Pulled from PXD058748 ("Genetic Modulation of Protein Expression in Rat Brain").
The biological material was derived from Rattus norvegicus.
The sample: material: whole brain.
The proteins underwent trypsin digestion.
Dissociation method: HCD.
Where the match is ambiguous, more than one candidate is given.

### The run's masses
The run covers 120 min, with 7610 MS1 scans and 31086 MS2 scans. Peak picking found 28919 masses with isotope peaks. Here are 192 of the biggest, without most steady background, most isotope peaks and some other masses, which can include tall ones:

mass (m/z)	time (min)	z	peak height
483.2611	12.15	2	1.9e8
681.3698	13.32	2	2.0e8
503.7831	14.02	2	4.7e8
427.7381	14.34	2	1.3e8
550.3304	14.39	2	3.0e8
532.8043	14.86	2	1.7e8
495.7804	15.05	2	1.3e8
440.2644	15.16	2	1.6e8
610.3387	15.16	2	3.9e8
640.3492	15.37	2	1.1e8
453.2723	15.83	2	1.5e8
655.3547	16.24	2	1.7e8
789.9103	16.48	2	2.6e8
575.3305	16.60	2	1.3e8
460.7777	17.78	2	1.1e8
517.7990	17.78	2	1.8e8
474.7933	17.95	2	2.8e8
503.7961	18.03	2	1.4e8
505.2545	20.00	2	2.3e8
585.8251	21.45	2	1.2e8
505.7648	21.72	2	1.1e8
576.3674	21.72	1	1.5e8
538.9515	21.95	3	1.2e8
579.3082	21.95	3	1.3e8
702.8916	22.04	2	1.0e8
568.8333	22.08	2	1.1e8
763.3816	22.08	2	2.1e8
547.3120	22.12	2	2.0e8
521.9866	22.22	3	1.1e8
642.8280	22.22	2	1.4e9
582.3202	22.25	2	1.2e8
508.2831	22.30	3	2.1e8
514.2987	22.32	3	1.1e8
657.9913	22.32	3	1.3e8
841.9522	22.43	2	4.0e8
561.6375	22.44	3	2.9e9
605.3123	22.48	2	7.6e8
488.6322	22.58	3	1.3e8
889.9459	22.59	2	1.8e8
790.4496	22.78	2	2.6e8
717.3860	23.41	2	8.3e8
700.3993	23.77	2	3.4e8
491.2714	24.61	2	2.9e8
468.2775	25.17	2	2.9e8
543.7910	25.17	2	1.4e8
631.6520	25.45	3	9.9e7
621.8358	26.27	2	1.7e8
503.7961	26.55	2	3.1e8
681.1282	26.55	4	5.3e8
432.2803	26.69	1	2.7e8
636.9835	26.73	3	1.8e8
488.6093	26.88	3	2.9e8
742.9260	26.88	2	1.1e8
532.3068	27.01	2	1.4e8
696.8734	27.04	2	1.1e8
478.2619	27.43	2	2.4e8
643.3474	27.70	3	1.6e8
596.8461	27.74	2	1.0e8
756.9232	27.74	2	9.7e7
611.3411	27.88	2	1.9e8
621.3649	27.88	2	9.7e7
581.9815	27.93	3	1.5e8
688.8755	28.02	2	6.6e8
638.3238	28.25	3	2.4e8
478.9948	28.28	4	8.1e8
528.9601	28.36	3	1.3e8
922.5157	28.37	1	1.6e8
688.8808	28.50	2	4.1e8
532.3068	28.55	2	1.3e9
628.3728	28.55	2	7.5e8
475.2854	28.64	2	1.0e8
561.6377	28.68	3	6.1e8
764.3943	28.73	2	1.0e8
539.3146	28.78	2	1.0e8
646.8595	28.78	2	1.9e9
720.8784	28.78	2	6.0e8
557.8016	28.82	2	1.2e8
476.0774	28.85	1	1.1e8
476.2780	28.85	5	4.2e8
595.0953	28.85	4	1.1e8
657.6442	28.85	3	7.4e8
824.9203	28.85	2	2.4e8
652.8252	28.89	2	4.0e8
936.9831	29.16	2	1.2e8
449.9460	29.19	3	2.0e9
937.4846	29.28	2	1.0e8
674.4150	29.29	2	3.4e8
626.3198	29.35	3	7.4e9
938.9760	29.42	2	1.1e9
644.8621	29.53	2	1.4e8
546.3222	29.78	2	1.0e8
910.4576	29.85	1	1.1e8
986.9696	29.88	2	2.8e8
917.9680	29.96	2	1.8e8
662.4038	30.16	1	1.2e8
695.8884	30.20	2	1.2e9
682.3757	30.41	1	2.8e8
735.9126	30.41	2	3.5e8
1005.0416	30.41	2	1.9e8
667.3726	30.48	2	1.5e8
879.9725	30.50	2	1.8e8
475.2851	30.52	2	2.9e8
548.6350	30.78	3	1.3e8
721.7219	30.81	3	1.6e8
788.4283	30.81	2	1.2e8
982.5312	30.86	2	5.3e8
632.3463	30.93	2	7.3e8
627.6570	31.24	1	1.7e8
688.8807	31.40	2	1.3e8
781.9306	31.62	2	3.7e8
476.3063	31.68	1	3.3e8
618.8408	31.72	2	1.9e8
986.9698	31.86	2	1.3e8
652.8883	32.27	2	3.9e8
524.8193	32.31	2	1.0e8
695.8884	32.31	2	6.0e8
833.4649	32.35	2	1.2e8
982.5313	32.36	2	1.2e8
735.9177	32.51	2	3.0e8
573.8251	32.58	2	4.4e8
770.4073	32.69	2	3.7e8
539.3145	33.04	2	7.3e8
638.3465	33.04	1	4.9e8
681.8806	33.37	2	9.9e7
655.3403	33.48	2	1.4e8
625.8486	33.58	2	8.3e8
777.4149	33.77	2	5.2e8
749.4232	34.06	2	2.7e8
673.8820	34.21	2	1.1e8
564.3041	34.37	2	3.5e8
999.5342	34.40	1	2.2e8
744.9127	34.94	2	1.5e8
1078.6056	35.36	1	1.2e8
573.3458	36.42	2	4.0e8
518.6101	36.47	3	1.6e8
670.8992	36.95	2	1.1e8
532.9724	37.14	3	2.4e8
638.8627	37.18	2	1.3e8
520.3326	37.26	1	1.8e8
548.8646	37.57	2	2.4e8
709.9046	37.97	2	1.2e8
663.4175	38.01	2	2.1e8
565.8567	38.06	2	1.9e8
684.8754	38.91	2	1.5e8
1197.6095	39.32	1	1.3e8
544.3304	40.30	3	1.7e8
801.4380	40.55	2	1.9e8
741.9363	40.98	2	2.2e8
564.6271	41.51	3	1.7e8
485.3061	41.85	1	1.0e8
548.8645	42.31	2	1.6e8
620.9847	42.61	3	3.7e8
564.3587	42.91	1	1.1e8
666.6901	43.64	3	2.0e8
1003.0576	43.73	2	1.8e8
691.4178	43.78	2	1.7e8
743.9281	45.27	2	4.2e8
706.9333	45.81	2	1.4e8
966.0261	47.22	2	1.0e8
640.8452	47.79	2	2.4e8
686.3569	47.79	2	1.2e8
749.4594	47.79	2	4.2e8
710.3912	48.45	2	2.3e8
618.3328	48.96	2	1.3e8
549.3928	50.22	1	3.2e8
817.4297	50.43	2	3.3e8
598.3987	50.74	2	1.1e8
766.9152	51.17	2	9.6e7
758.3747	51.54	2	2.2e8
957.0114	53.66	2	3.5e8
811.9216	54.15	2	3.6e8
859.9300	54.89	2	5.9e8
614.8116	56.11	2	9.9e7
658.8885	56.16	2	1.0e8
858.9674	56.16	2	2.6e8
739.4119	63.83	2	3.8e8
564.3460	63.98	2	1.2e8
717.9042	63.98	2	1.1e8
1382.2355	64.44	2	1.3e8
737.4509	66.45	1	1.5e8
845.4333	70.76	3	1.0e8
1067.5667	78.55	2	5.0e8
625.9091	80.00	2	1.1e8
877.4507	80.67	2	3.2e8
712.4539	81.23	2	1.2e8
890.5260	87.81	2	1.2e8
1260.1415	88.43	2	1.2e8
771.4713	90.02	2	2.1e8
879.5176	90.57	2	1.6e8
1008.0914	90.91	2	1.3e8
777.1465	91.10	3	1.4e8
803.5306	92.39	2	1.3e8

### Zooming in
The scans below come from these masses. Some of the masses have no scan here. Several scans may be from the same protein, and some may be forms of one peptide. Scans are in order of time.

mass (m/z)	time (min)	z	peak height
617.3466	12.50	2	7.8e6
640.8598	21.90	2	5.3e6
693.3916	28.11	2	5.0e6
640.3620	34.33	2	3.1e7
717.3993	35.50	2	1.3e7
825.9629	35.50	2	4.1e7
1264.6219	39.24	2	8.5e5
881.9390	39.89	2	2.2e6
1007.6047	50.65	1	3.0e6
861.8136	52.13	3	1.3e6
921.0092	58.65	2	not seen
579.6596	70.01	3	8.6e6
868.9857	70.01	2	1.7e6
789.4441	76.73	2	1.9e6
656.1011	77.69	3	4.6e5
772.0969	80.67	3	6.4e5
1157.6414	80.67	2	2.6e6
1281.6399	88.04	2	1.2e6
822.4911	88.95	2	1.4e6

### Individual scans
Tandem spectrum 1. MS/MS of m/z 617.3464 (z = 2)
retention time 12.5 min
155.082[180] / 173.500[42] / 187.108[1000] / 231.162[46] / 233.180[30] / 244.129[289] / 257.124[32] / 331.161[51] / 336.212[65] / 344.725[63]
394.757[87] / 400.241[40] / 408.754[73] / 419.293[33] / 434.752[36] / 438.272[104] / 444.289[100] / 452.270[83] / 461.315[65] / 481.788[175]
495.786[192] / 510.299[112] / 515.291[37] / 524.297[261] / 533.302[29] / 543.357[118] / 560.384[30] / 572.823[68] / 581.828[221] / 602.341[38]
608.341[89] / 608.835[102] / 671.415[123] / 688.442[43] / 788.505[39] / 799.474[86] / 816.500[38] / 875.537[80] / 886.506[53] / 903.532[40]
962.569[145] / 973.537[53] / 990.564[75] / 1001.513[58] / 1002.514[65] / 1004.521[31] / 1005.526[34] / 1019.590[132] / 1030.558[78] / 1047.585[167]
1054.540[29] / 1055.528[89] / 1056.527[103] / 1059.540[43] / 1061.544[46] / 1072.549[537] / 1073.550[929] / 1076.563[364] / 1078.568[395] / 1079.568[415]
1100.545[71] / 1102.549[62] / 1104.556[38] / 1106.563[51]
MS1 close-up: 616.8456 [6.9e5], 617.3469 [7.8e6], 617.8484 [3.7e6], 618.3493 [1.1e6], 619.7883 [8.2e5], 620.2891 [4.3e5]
Possible peptides:
  (tmtpro)-RVQQSSGPA: 99%
From: Mitochondrial import inner membrane translocase subunit Tim10 (Timm10, P62074)
Fragment annotation:
187.11,y(2)
244.13,y(3)
524.30,b(7)^2
495.79,b(6)^2
1047.59,b(7)
962.57,a(6)
1019.59,a(7)
671.42,b(3)-NH3
543.36,b(2)-NH3
608.84,precursor-NH3^2
608.34,precursor-H2O^2
799.47,b(4)-NH3
452.27,b(5)^2
875.54,a(5)
1030.56,b(7)-NH3
990.56,b(6)
408.75,b(4)^2
572.82,b(8)^2
461.32,b(1)
973.54,b(6)-NH3
886.51,b(5)-NH3
331.16,y(4)
688.44,b(3)
400.24,b(4)-NH3^2
903.53,b(5)
788.51,a(4)
816.50,b(4)
515.29,b(7)-H2O^2
560.38,b(2)

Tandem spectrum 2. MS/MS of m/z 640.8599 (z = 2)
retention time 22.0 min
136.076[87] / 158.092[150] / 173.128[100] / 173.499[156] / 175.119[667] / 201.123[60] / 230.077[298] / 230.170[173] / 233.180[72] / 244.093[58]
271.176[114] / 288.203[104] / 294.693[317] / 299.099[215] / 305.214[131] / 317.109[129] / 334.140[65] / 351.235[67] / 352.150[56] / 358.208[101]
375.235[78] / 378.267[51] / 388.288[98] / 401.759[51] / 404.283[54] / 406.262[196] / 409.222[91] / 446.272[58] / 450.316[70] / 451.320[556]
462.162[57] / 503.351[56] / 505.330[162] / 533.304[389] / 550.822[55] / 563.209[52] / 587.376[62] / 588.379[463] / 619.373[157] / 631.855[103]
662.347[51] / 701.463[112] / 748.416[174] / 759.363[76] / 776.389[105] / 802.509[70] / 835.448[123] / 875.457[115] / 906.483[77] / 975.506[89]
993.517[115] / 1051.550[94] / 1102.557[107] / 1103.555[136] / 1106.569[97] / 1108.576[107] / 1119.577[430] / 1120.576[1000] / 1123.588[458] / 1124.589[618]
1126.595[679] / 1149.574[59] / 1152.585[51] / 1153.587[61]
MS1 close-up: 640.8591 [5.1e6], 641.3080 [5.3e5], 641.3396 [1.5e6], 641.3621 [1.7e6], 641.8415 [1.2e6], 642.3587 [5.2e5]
Possible peptides:
  (tmtpro)-TVNESASLR: 99%
From: Insulin receptor (Insr, P15127)
Fragment annotation:
175.12,y(1)
533.30,y(5)
406.26,b(1)
748.42,b(4)
505.33,b(2)
619.37,b(3)
158.09,y(1)-NH3
305.21,whole tag
835.45,b(5)
875.46,y(8)
993.52,b(7)
271.18,y(2)-NH3
776.39,y(7)
288.20,y(2)
631.86,precursor-H2O^2
358.21,y(3)-NH3
975.51,b(7)-H2O
375.24,y(3)
906.48,b(6)
759.36,y(7)-NH3
446.27,y(4)
378.27,a(1)
662.35,y(6)

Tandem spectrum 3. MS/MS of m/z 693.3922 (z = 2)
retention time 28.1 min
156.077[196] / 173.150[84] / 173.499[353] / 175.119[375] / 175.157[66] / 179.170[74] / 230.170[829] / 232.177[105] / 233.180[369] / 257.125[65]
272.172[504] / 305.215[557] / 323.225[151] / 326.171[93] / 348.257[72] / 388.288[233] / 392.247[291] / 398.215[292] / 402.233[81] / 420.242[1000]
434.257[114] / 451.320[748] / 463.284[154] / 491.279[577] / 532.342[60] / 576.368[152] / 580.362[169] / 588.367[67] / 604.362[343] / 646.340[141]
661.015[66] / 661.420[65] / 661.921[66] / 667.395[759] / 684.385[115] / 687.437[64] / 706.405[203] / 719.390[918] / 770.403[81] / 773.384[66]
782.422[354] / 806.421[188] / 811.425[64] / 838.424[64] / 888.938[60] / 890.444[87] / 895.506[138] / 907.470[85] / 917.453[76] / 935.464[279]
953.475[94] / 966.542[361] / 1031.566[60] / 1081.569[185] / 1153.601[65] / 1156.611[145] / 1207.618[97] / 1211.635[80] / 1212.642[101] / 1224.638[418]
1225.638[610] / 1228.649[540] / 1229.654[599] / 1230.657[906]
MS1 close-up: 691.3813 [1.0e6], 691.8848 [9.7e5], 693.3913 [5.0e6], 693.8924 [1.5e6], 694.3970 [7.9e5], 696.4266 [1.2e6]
Possible peptides:
  (tmtpro)-DALDSEK(tmtpro): 99%
From: Protein diaphanous homolog 1 (Diaph1, F1M775)
Fragment annotation:
420.24,b(1)
719.39,b(4)
667.40,y(3)
451.32,y(1)
491.28,b(2)
305.22,whole tag
966.54,y(6)
782.42,y(4)
604.36,b(3)
392.25,a(1)
935.46,b(6)
806.42,b(5)
580.36,y(2)
463.28,a(2)
576.37,a(3)
895.51,y(5)
684.39,precursor-H2O^2
907.47,a(6)
917.45,b(6)-H2O

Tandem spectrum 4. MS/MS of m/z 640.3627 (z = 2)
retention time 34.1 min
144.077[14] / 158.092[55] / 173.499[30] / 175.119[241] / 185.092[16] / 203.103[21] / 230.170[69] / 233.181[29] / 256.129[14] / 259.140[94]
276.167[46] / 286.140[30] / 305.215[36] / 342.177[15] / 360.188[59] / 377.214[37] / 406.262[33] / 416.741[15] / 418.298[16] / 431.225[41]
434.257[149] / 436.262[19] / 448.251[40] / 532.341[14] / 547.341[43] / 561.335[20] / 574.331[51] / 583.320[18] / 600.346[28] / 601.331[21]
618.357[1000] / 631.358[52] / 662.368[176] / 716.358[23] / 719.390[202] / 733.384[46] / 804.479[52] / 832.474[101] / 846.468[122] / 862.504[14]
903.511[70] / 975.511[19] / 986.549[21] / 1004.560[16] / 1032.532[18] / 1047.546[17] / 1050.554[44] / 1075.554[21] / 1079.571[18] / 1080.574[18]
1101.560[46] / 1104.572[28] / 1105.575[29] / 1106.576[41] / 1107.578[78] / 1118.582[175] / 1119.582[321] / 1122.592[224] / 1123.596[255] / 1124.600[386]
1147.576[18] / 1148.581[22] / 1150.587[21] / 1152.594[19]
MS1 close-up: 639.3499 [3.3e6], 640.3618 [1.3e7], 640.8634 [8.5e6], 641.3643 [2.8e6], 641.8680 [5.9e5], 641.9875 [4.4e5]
Possible peptides:
  (tmtpro)-EIDGIATTR: 99%
From: protein-tyrosine-phosphatase (Ptprd, A0ABK0LD14)
Fragment annotation:
618.36,y(6)
175.12,y(1)
719.39,b(4)
662.37,b(3)
434.26,b(1)
846.47,y(8)
832.47,b(5)
259.14,y(2)-NH3
903.51,b(6)
360.19,y(3)-NH3
158.09,y(1)-NH3
631.36,precursor-H2O^2
804.48,a(5)
733.38,y(7)
276.17,y(2)
547.34,b(2)
431.23,y(4)-NH3
448.25,y(4)
377.21,y(3)
305.22,whole tag
406.26,a(1)
286.14,internal IDG
600.35,y(6)-H2O
716.36,y(7)-NH3
986.55,b(7)-H2O
203.10,internal TT
601.33,y(6)-NH3
561.34,y(5)
185.09,internal TT-H2O
1004.56,b(7)

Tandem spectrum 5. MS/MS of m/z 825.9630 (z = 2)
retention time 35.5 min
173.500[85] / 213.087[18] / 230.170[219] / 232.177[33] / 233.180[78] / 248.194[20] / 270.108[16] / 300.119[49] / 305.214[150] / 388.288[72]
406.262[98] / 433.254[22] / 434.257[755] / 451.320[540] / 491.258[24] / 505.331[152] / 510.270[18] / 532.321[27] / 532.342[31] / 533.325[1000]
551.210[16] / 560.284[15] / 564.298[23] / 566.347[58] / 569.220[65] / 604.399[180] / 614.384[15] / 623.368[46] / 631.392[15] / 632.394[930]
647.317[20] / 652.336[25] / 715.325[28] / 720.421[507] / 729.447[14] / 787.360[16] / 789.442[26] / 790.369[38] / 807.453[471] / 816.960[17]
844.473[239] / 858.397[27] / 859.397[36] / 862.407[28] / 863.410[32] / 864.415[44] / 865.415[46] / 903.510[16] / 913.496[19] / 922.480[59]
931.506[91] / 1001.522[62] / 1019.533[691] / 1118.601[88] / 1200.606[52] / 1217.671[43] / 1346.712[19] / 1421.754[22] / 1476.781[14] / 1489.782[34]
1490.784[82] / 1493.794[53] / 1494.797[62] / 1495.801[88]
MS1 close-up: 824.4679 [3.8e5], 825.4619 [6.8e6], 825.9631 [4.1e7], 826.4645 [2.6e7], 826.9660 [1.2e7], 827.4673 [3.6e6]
Possible peptides:
  (tmtpro)-EVVPDSPGDK(tmtpro): 99%
From: Microtubule-associated protein 1A (Map1a, P34926)
Fragment annotation:
533.33,b(2)
632.39,b(3)
434.26,b(1)
1019.53,y(7)
451.32,y(1)
720.42,y(4)
807.45,y(5)
844.47,b(5)
604.40,a(3)
505.33,a(2)
305.21,whole tag
406.26,a(1)
931.51,b(6)
1118.60,y(8)
569.22,internal PDSPGD
1001.52,y(7)-H2O
922.48,y(6)
566.35,y(2)
1200.61,b(9)
300.12,internal PDS
623.37,y(3)
1217.67,y(9)
789.44,y(5)-H2O
913.50,b(6)-H2O
510.27,y(7)^2
213.09,internal PD
816.96,precursor-H2O^2
903.51,a(6)
270.11,internal PGD
614.38,b(3)-H2O
729.45,b(4)

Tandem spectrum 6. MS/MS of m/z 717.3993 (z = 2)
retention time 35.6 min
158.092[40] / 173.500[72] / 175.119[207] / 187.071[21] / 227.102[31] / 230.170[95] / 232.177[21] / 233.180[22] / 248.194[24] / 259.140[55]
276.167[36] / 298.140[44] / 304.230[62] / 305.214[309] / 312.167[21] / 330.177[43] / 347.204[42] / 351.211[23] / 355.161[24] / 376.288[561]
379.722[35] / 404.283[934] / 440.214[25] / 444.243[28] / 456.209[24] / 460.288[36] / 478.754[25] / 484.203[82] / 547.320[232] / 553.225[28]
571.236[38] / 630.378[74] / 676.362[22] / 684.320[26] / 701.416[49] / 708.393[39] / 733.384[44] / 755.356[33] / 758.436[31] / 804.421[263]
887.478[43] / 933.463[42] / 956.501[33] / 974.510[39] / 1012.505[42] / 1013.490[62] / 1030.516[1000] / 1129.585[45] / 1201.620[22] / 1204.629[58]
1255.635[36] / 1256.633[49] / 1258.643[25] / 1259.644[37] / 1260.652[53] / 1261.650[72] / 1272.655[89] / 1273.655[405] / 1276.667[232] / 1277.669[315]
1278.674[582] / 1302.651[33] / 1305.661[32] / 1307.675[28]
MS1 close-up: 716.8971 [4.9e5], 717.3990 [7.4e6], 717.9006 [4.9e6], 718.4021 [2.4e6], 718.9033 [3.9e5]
Possible peptides:
  (tmtpro)-VPEAGESLATR: 99%
From: Microtubule-associated protein 1A (Map1a, P34926)
Fragment annotation:
1030.52,y(10)
404.28,b(1)
376.29,a(1)
305.21,whole tag
804.42,y(8)
547.32,y(5)
175.12,y(1)
484.20,internal PEAGE
630.38,b(3)
1013.49,y(10)-NH3
259.14,y(2)-NH3
701.42,b(4)
298.14,internal PEA
733.38,y(7)
330.18,y(3)-NH3
887.48,b(6)
933.46,y(9)
347.20,y(3)
1012.51,y(10)-H2O
158.09,y(1)-NH3
974.51,b(7)
708.39,precursor-H2O^2
571.24,internal PEAGES
276.17,y(2)
460.29,y(4)
956.50,b(7)-H2O
758.44,b(5)
227.10,internal PE
355.16,internal PEAG
676.36,y(6)
187.07,internal GE

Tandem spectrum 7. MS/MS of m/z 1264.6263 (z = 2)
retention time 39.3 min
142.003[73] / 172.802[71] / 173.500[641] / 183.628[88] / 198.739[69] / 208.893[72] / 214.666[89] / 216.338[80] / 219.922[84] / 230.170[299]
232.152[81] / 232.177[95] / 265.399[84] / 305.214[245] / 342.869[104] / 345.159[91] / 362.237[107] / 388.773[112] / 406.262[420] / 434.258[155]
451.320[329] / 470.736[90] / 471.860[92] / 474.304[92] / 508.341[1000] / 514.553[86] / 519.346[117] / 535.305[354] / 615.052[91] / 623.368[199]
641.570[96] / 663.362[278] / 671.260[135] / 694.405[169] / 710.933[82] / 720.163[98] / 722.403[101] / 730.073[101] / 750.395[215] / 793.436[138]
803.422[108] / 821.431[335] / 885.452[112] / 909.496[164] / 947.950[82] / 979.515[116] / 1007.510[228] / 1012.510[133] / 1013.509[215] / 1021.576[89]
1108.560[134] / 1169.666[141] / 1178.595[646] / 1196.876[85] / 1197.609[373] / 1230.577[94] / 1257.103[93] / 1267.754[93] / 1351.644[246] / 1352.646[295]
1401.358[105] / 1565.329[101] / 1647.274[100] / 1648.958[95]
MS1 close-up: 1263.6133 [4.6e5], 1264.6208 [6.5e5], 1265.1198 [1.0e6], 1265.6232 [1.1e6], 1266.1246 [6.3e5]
Possible peptides:
  (tmtpro)-TEQSAWTQDPGDTNANGK(tmtpro): 99%
From: Protein LYRIC (Mtdh, Q9Z1W6)
Fragment annotation:
508.34,y(2)
406.26,b(1)
535.31,b(2)
821.43,b(5)
451.32,y(1)
1352.65,b(9) M+1
663.36,b(3)
1351.64,b(9)
305.21,whole tag
1007.51,b(6)
750.40,b(4)
793.44,a(5)
1108.56,b(7)
979.52,a(6)
803.42,b(5)-H2O
722.40,a(4)

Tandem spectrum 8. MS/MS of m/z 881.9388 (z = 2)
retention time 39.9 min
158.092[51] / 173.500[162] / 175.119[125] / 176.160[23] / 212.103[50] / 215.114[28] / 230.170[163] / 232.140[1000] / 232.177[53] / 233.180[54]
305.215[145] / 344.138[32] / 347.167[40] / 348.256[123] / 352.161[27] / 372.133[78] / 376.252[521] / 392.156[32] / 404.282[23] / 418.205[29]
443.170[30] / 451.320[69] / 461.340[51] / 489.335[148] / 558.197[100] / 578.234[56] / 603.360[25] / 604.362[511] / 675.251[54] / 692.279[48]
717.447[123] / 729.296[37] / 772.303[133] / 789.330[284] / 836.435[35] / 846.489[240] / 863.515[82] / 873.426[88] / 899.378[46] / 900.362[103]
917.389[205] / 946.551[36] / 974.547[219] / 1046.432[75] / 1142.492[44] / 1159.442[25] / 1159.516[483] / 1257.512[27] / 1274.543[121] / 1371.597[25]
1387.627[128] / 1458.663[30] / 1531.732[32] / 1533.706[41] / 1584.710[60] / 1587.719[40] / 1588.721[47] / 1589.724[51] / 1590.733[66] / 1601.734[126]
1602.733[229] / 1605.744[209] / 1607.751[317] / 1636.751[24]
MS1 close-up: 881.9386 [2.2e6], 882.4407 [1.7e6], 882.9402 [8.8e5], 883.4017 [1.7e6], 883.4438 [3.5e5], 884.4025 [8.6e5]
Possible peptides:
  (tmtpro)-AIDLEQPNC(cam)ADGR: 99%
From: Integrin alpha-7 (Itga7, Q63258)
Fragment annotation:
232.14,y(2)
376.25,b(1)
604.36,b(3)
1159.52,y(10)
789.33,y(7)
846.49,b(5)
974.55,b(6)
917.39,y(8)
489.34,b(2)
305.22,whole tag
772.30,y(7)-NH3
1387.63,y(12)
175.12,y(1)
717.45,b(4)
348.26,a(1)
1274.54,y(11)
900.36,y(8)-NH3
558.20,internal PNC(cam)AD
873.43,precursor-NH3^2
372.13,internal PNC(cam)
1046.43,y(9)
578.23,y(5)
675.25,y(6)-NH3
158.09,y(1)-NH3
461.34,a(2)
212.10,internal PN
692.28,y(6)
899.38,y(8)-H2O
1142.49,y(10)-NH3
347.17,y(3)
946.55,a(6)
1531.73,b(11)
443.17,internal PNC(cam)A
418.21,y(4)
215.11,y(2)-NH3
1257.51,y(11)-NH3

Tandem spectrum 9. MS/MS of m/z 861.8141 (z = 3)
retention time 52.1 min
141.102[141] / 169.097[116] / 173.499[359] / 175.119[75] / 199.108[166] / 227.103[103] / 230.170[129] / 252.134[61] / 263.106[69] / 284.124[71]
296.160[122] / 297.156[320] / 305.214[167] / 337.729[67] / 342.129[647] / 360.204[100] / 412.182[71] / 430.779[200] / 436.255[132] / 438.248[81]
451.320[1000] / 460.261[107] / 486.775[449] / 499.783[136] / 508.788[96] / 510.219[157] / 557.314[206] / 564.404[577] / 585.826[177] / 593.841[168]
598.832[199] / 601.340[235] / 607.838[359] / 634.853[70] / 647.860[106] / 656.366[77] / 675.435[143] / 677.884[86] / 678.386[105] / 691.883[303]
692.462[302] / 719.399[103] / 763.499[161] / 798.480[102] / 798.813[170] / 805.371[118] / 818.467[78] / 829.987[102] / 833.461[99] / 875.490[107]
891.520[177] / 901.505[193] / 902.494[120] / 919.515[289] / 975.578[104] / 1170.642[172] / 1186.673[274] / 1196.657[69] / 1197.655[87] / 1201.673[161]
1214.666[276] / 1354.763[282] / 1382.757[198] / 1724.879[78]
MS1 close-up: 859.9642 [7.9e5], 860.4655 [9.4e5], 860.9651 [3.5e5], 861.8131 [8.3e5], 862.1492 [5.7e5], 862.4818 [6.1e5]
Possible peptides:
  (tmtpro)-REEVTPPTPAPEDPAQLK(tmtpro): 99%
From: Protein LYRIC (Mtdh, Q9Z1W6)
Fragment annotation:
451.32,y(1)
342.13,internal PED
564.40,y(2)
607.84,b(8)^2
297.16,internal PAQ
691.88,b(10)^2
692.46,y(3)
919.52,b(5)
1354.76,a(10)
1214.67,b(8)
1186.67,a(8)
601.34,y(8)^2
557.31,b(7)^2
430.78,y(5)^2
598.83,b(8)-H2O^2
1382.76,b(10)
901.51,b(5)-H2O
891.52,a(5)
305.21,whole tag
199.11,internal TP
763.50,y(4)
1201.67,y(8)
510.22,internal PAPED
675.44,y(3)-NH3
141.10,internal PA-CO
499.78,b(6)-H2O^2
296.16,internal TPP
902.49,b(5)-NH3
169.10,internal PA
460.26,b(5)^2
975.58,y(6)
227.10,internal PE
719.40,b(3)
360.20,b(3)^2
508.79,b(6)^2
1197.66,b(8)-H2O M+1
818.47,b(4)
656.37,b(9)^2
412.18,internal DPAQ
284.12,internal DPA
1196.66,b(8)-H2O

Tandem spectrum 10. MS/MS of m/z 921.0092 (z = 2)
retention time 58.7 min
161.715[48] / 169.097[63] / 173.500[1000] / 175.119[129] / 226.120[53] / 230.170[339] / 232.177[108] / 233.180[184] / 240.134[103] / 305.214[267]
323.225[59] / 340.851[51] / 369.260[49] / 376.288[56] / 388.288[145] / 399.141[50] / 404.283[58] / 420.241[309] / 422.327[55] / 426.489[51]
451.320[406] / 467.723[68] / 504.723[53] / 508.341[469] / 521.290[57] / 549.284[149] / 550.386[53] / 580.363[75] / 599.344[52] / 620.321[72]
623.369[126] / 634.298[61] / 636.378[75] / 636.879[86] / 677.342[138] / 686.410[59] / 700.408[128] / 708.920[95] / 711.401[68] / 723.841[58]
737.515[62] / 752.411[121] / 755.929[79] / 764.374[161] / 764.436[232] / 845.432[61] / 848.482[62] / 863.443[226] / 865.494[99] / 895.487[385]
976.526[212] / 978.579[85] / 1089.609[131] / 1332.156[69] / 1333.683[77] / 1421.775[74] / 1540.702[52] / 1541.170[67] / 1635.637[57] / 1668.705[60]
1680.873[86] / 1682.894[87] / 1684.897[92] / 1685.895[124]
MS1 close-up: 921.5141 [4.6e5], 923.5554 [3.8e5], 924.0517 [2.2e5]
Possible peptides:
  (tmtpro)-DEAGSVLLEDGK(tmtpro): 99%
From: Semaphorin 4B (Sema4b, F1LSV0)
Fragment annotation:
508.34,y(2)
451.32,y(1)
420.24,b(1)
305.21,whole tag
863.44,b(6)
976.53,b(7)
764.37,b(5)
549.28,b(2)
677.34,b(4)
1089.61,b(8)
623.37,y(3)
752.41,y(4)
865.49,y(5)
978.58,y(6)
1333.68,b(10)
1421.78,y(11)
620.32,b(3)
845.43,b(6)-H2O
521.29,a(2)

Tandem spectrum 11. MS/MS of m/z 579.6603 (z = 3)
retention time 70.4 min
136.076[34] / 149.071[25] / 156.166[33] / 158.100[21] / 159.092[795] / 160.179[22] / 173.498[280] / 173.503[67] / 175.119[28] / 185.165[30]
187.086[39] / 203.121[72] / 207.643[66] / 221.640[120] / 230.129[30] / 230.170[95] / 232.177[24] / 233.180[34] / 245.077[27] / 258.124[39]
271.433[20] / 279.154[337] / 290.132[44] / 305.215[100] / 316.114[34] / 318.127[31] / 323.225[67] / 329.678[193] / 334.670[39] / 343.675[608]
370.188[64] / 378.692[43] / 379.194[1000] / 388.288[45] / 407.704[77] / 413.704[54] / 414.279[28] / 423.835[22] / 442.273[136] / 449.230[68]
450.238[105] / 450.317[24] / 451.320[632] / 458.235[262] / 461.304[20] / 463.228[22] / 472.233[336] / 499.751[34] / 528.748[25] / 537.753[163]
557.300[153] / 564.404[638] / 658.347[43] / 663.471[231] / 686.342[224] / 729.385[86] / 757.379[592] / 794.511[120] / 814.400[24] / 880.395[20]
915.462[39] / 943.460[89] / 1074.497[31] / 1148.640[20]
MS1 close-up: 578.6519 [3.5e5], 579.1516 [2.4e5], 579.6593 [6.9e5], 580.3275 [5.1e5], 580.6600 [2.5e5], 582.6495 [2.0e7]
Possible peptides:
  (tmtpro)-HDEAWMVLK(tmtpro): 99%
From: Synaptic vesicle glycoprotein 2A (Sv2a, Q02563)
Fragment annotation:
379.19,b(4)^2
159.09,W immonium
564.40,y(2)
451.32,y(1)
343.68,b(3)^2
757.38,b(4)
279.15,b(2)^2
472.23,b(5)^2
663.47,y(3)
686.34,b(3)
537.75,b(6)^2
557.30,b(2)
442.27,b(1)
794.51,y(4)
221.64,b(1)^2
305.22,whole tag
943.46,b(5)
729.39,a(4)
370.19,b(4)-H2O^2
290.13,internal WM-CO
658.35,a(3)
915.46,a(5)
334.67,b(3)-H2O^2
258.12,internal AW
316.11,internal DEA
1074.50,b(6)
318.13,internal WM
230.13,internal AW-CO
414.28,a(1)
245.08,internal DE
528.75,b(6)-H2O^2
463.23,b(5)-H2O^2

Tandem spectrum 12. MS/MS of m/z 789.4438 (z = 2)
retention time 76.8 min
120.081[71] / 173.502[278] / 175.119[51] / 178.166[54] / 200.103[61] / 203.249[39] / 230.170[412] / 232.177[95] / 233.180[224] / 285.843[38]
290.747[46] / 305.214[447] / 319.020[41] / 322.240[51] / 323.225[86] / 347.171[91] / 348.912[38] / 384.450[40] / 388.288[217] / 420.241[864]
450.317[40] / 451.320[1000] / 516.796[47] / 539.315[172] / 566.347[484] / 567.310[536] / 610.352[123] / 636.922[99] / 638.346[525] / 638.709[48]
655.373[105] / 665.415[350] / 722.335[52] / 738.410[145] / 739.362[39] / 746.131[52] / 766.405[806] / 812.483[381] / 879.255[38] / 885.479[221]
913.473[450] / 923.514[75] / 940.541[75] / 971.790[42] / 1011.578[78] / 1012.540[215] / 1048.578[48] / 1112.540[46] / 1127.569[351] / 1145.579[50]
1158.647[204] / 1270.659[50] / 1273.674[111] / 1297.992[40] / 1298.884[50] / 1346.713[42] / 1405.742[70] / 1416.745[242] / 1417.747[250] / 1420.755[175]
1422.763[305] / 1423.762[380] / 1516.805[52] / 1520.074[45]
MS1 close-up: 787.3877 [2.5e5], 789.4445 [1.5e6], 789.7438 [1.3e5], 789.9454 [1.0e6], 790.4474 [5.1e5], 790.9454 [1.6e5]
Possible peptides:
  (tmtpro)-DFAFVAGDK(tmtpro): 90%
From: Amyloid-beta A4 precursor protein-binding family B member 3 (Apbb3, O35827)
Fragment annotation:
451.32,y(1)
420.24,b(1)
567.31,b(2)
638.35,b(3)
566.35,y(2)
305.21,whole tag
1127.57,b(8)
1012.54,b(7)
1158.65,y(8)
539.32,a(2)
610.35,a(3)
1011.58,y(7)
923.51,y(6)-NH3
940.54,y(6)
120.08,F immonium

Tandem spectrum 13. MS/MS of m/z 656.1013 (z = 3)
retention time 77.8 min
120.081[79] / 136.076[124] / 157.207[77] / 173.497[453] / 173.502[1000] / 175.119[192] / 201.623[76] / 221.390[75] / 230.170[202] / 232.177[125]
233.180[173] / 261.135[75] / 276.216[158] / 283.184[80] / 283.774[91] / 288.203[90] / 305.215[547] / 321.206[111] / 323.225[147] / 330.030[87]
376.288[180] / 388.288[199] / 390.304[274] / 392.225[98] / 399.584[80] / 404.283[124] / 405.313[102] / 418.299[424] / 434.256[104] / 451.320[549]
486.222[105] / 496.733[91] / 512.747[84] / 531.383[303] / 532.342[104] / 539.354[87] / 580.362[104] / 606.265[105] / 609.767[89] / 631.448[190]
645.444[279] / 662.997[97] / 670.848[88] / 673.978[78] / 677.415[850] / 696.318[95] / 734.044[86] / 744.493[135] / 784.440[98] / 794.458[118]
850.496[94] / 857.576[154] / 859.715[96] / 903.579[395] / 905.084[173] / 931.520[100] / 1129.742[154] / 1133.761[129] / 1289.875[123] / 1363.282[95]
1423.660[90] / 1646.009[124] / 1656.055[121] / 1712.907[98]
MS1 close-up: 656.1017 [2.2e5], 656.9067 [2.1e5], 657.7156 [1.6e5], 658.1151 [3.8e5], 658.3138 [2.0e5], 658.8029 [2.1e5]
Possible peptides:
  (tmtpro)-LIVNLK(tmtpro)PEK(tmtpro): 95%
From: protein-tyrosine-phosphatase (Ptprd, A0ABK0LD14)
Fragment annotation:
677.42,y(3)
451.32,y(1)
305.22,whole tag
418.30,b(1)
531.38,b(2)
645.44,b(6)^2
390.30,a(1)
857.58,b(5)
744.49,b(4)
1289.88,b(6)
580.36,y(2)

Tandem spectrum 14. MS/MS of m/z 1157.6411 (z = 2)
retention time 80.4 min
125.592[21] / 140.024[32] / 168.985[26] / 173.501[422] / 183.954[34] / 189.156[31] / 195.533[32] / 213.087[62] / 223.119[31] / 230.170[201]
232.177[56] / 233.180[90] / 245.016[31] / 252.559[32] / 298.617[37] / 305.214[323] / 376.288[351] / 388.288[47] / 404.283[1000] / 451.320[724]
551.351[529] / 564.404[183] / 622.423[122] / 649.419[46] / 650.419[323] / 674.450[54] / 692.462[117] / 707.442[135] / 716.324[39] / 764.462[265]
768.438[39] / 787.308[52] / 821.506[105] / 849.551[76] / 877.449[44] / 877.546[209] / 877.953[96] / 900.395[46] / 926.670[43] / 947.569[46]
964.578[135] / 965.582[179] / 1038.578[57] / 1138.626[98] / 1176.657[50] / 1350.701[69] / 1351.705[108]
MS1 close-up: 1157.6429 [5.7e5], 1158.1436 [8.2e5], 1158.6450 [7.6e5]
Possible peptides:
  (tmtpro)-VFVGGLSPDTSEEQIK(tmtpro): 99%
From: Heterogeneous nuclear ribonucleoprotein D-like (Hnrnpdl, A0A0G2KAZ7)
Fragment annotation:
404.28,b(1)
451.32,y(1)
551.35,b(2)
376.29,a(1)
650.42,b(3)
305.21,whole tag
764.46,b(5)
877.55,b(6)
564.40,y(2)
964.58,b(7)
707.44,b(4)
622.42,a(3)
692.46,y(3)
1351.71,y(9) M+1
821.51,y(4)
1138.63,y(7)
849.55,a(6)
1350.70,y(9)
213.09,internal PD
674.45,y(3)-H2O
1176.66,b(9)

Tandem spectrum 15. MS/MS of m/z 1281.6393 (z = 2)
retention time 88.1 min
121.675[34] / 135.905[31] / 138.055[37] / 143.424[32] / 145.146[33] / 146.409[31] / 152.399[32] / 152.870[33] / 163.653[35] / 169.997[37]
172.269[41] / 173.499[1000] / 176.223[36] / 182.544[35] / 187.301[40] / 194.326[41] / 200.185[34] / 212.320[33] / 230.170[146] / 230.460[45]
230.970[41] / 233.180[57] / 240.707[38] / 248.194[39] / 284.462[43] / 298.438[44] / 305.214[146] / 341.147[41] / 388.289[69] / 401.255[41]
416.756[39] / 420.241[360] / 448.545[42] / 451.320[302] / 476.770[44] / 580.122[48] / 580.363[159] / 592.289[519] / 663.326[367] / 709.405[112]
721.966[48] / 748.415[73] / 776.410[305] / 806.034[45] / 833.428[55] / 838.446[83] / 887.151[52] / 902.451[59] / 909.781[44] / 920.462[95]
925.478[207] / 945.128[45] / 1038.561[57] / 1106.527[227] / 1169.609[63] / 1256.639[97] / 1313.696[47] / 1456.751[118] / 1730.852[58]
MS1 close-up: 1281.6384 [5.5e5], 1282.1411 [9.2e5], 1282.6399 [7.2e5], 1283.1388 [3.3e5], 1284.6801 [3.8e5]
Possible peptides:
  (tmtpro)-DGDAIGSADLSSMLSEEEK(tmtpro): 99%
From: TPD52 like 1 (Tpd52l1, A0A8I6G8U7)
Fragment annotation:
592.29,b(3)
663.33,b(4)
420.24,b(1)
776.41,b(5)
451.32,y(1)
1106.53,b(9)
925.48,y(5)
580.36,y(2)
305.21,whole tag
1456.75,y(10)
709.41,y(3)
1256.64,y(8)
920.46,b(7)
838.45,y(4)
748.42,a(5)
1169.61,y(7)
902.45,b(7)-H2O
1038.56,y(6)
833.43,b(6)

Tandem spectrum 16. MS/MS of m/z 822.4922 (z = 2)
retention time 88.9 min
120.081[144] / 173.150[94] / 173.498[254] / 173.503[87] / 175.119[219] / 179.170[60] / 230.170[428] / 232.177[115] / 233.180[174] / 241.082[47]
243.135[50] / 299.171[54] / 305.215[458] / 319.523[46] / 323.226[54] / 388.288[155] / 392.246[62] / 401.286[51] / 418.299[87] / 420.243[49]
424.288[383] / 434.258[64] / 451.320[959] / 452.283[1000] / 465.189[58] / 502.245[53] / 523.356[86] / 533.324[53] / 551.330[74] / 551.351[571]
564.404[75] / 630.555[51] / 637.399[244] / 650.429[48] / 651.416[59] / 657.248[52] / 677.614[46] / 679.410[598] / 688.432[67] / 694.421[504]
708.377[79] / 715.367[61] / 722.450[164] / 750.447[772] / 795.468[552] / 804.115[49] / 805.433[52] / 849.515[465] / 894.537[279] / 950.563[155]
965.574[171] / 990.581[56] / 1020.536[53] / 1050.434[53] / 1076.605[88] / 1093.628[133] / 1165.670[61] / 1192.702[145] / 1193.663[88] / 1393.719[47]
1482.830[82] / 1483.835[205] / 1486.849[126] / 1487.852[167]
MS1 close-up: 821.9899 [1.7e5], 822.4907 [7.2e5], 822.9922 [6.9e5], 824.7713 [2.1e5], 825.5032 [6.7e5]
Possible peptides:
  (tmtpro)-FVQAVTGWK(tmtpro): 99%
From: Angiotensinogen (Agt, P01015)
Fragment annotation:
452.28,b(1)
451.32,y(1)
750.45,b(4)
679.41,b(3)
551.35,b(2)
795.47,y(4)
694.42,y(3)
849.52,b(5)
305.22,whole tag
424.29,a(1)
894.54,y(5)
637.40,y(2)
965.57,y(6)
722.45,a(4)
950.56,b(6)
1192.70,y(8)
120.08,F immonium
1093.63,y(7)
1193.66,b(8)
1076.61,y(7)-NH3
523.36,a(2)
1165.67,a(8)
651.42,a(3)
299.17,internal VQA

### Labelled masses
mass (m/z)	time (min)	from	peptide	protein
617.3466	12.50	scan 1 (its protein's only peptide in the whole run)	(tmtpro)-RVQQSSGPA	Timm10 (rests on one peptide)
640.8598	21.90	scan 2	(tmtpro)-TVNESASLR	Insr
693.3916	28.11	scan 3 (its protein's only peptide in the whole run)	(tmtpro)-DALDSEK(tmtpro)	Diaph1 (rests on one peptide)
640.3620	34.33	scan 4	(tmtpro)-EIDGIATTR	Ptprd
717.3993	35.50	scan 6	(tmtpro)-VPEAGESLATR	Map1a
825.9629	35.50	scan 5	(tmtpro)-EVVPDSPGDK(tmtpro)	Map1a
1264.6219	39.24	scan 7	(tmtpro)-TEQSAWTQDPGDTNANGK(tmtpro)	Mtdh
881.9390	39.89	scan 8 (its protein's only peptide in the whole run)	(tmtpro)-AIDLEQPNC(cam)ADGR	Itga7 (rests on one peptide)
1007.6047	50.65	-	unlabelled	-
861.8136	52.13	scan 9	(tmtpro)-REEVTPPTPAPEDPAQLK(tmtpro)	Mtdh
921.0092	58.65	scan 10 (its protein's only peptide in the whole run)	(tmtpro)-DEAGSVLLEDGK(tmtpro)	Sema4b (rests on one peptide)
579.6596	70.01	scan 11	(tmtpro)-HDEAWMVLK(tmtpro)	Sv2a
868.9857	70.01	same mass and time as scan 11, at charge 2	(tmtpro)-HDEAWMVLK(tmtpro)	Sv2a
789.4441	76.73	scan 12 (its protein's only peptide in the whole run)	(tmtpro)-DFAFVAGDK(tmtpro)	Apbb3 (rests on one peptide)
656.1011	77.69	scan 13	(tmtpro)-LIVNLK(tmtpro)PEK(tmtpro)	Ptprd
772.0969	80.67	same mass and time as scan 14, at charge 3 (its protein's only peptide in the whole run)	(tmtpro)-VFVGGLSPDTSEEQIK(tmtpro)	Hnrnpdl (rests on one peptide)
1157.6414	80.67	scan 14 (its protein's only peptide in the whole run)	(tmtpro)-VFVGGLSPDTSEEQIK(tmtpro)	Hnrnpdl (rests on one peptide)
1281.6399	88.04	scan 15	(tmtpro)-DGDAIGSADLSSMLSEEEK(tmtpro)	Tpd52l1
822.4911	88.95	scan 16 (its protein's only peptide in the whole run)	(tmtpro)-FVQAVTGWK(tmtpro)	Agt (rests on one peptide)

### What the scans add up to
- Scans 4 and 13: 2 peptides of protein-tyrosine-phosphatase (Ptprd, A0ABK0LD14). These scans cover residues 372-380 and 1074-1082 of its 1929 residues.
- Scans 5 and 6: 2 peptides of Microtubule-associated protein 1A (Map1a, P34926). These scans cover residues 593-602 and 1900-1910 of its 2774 residues.
- Scans 7 and 9: 2 peptides of Protein LYRIC (Mtdh, Q9Z1W6). These scans cover residues 89-106 and 316-333 of its 581 residues.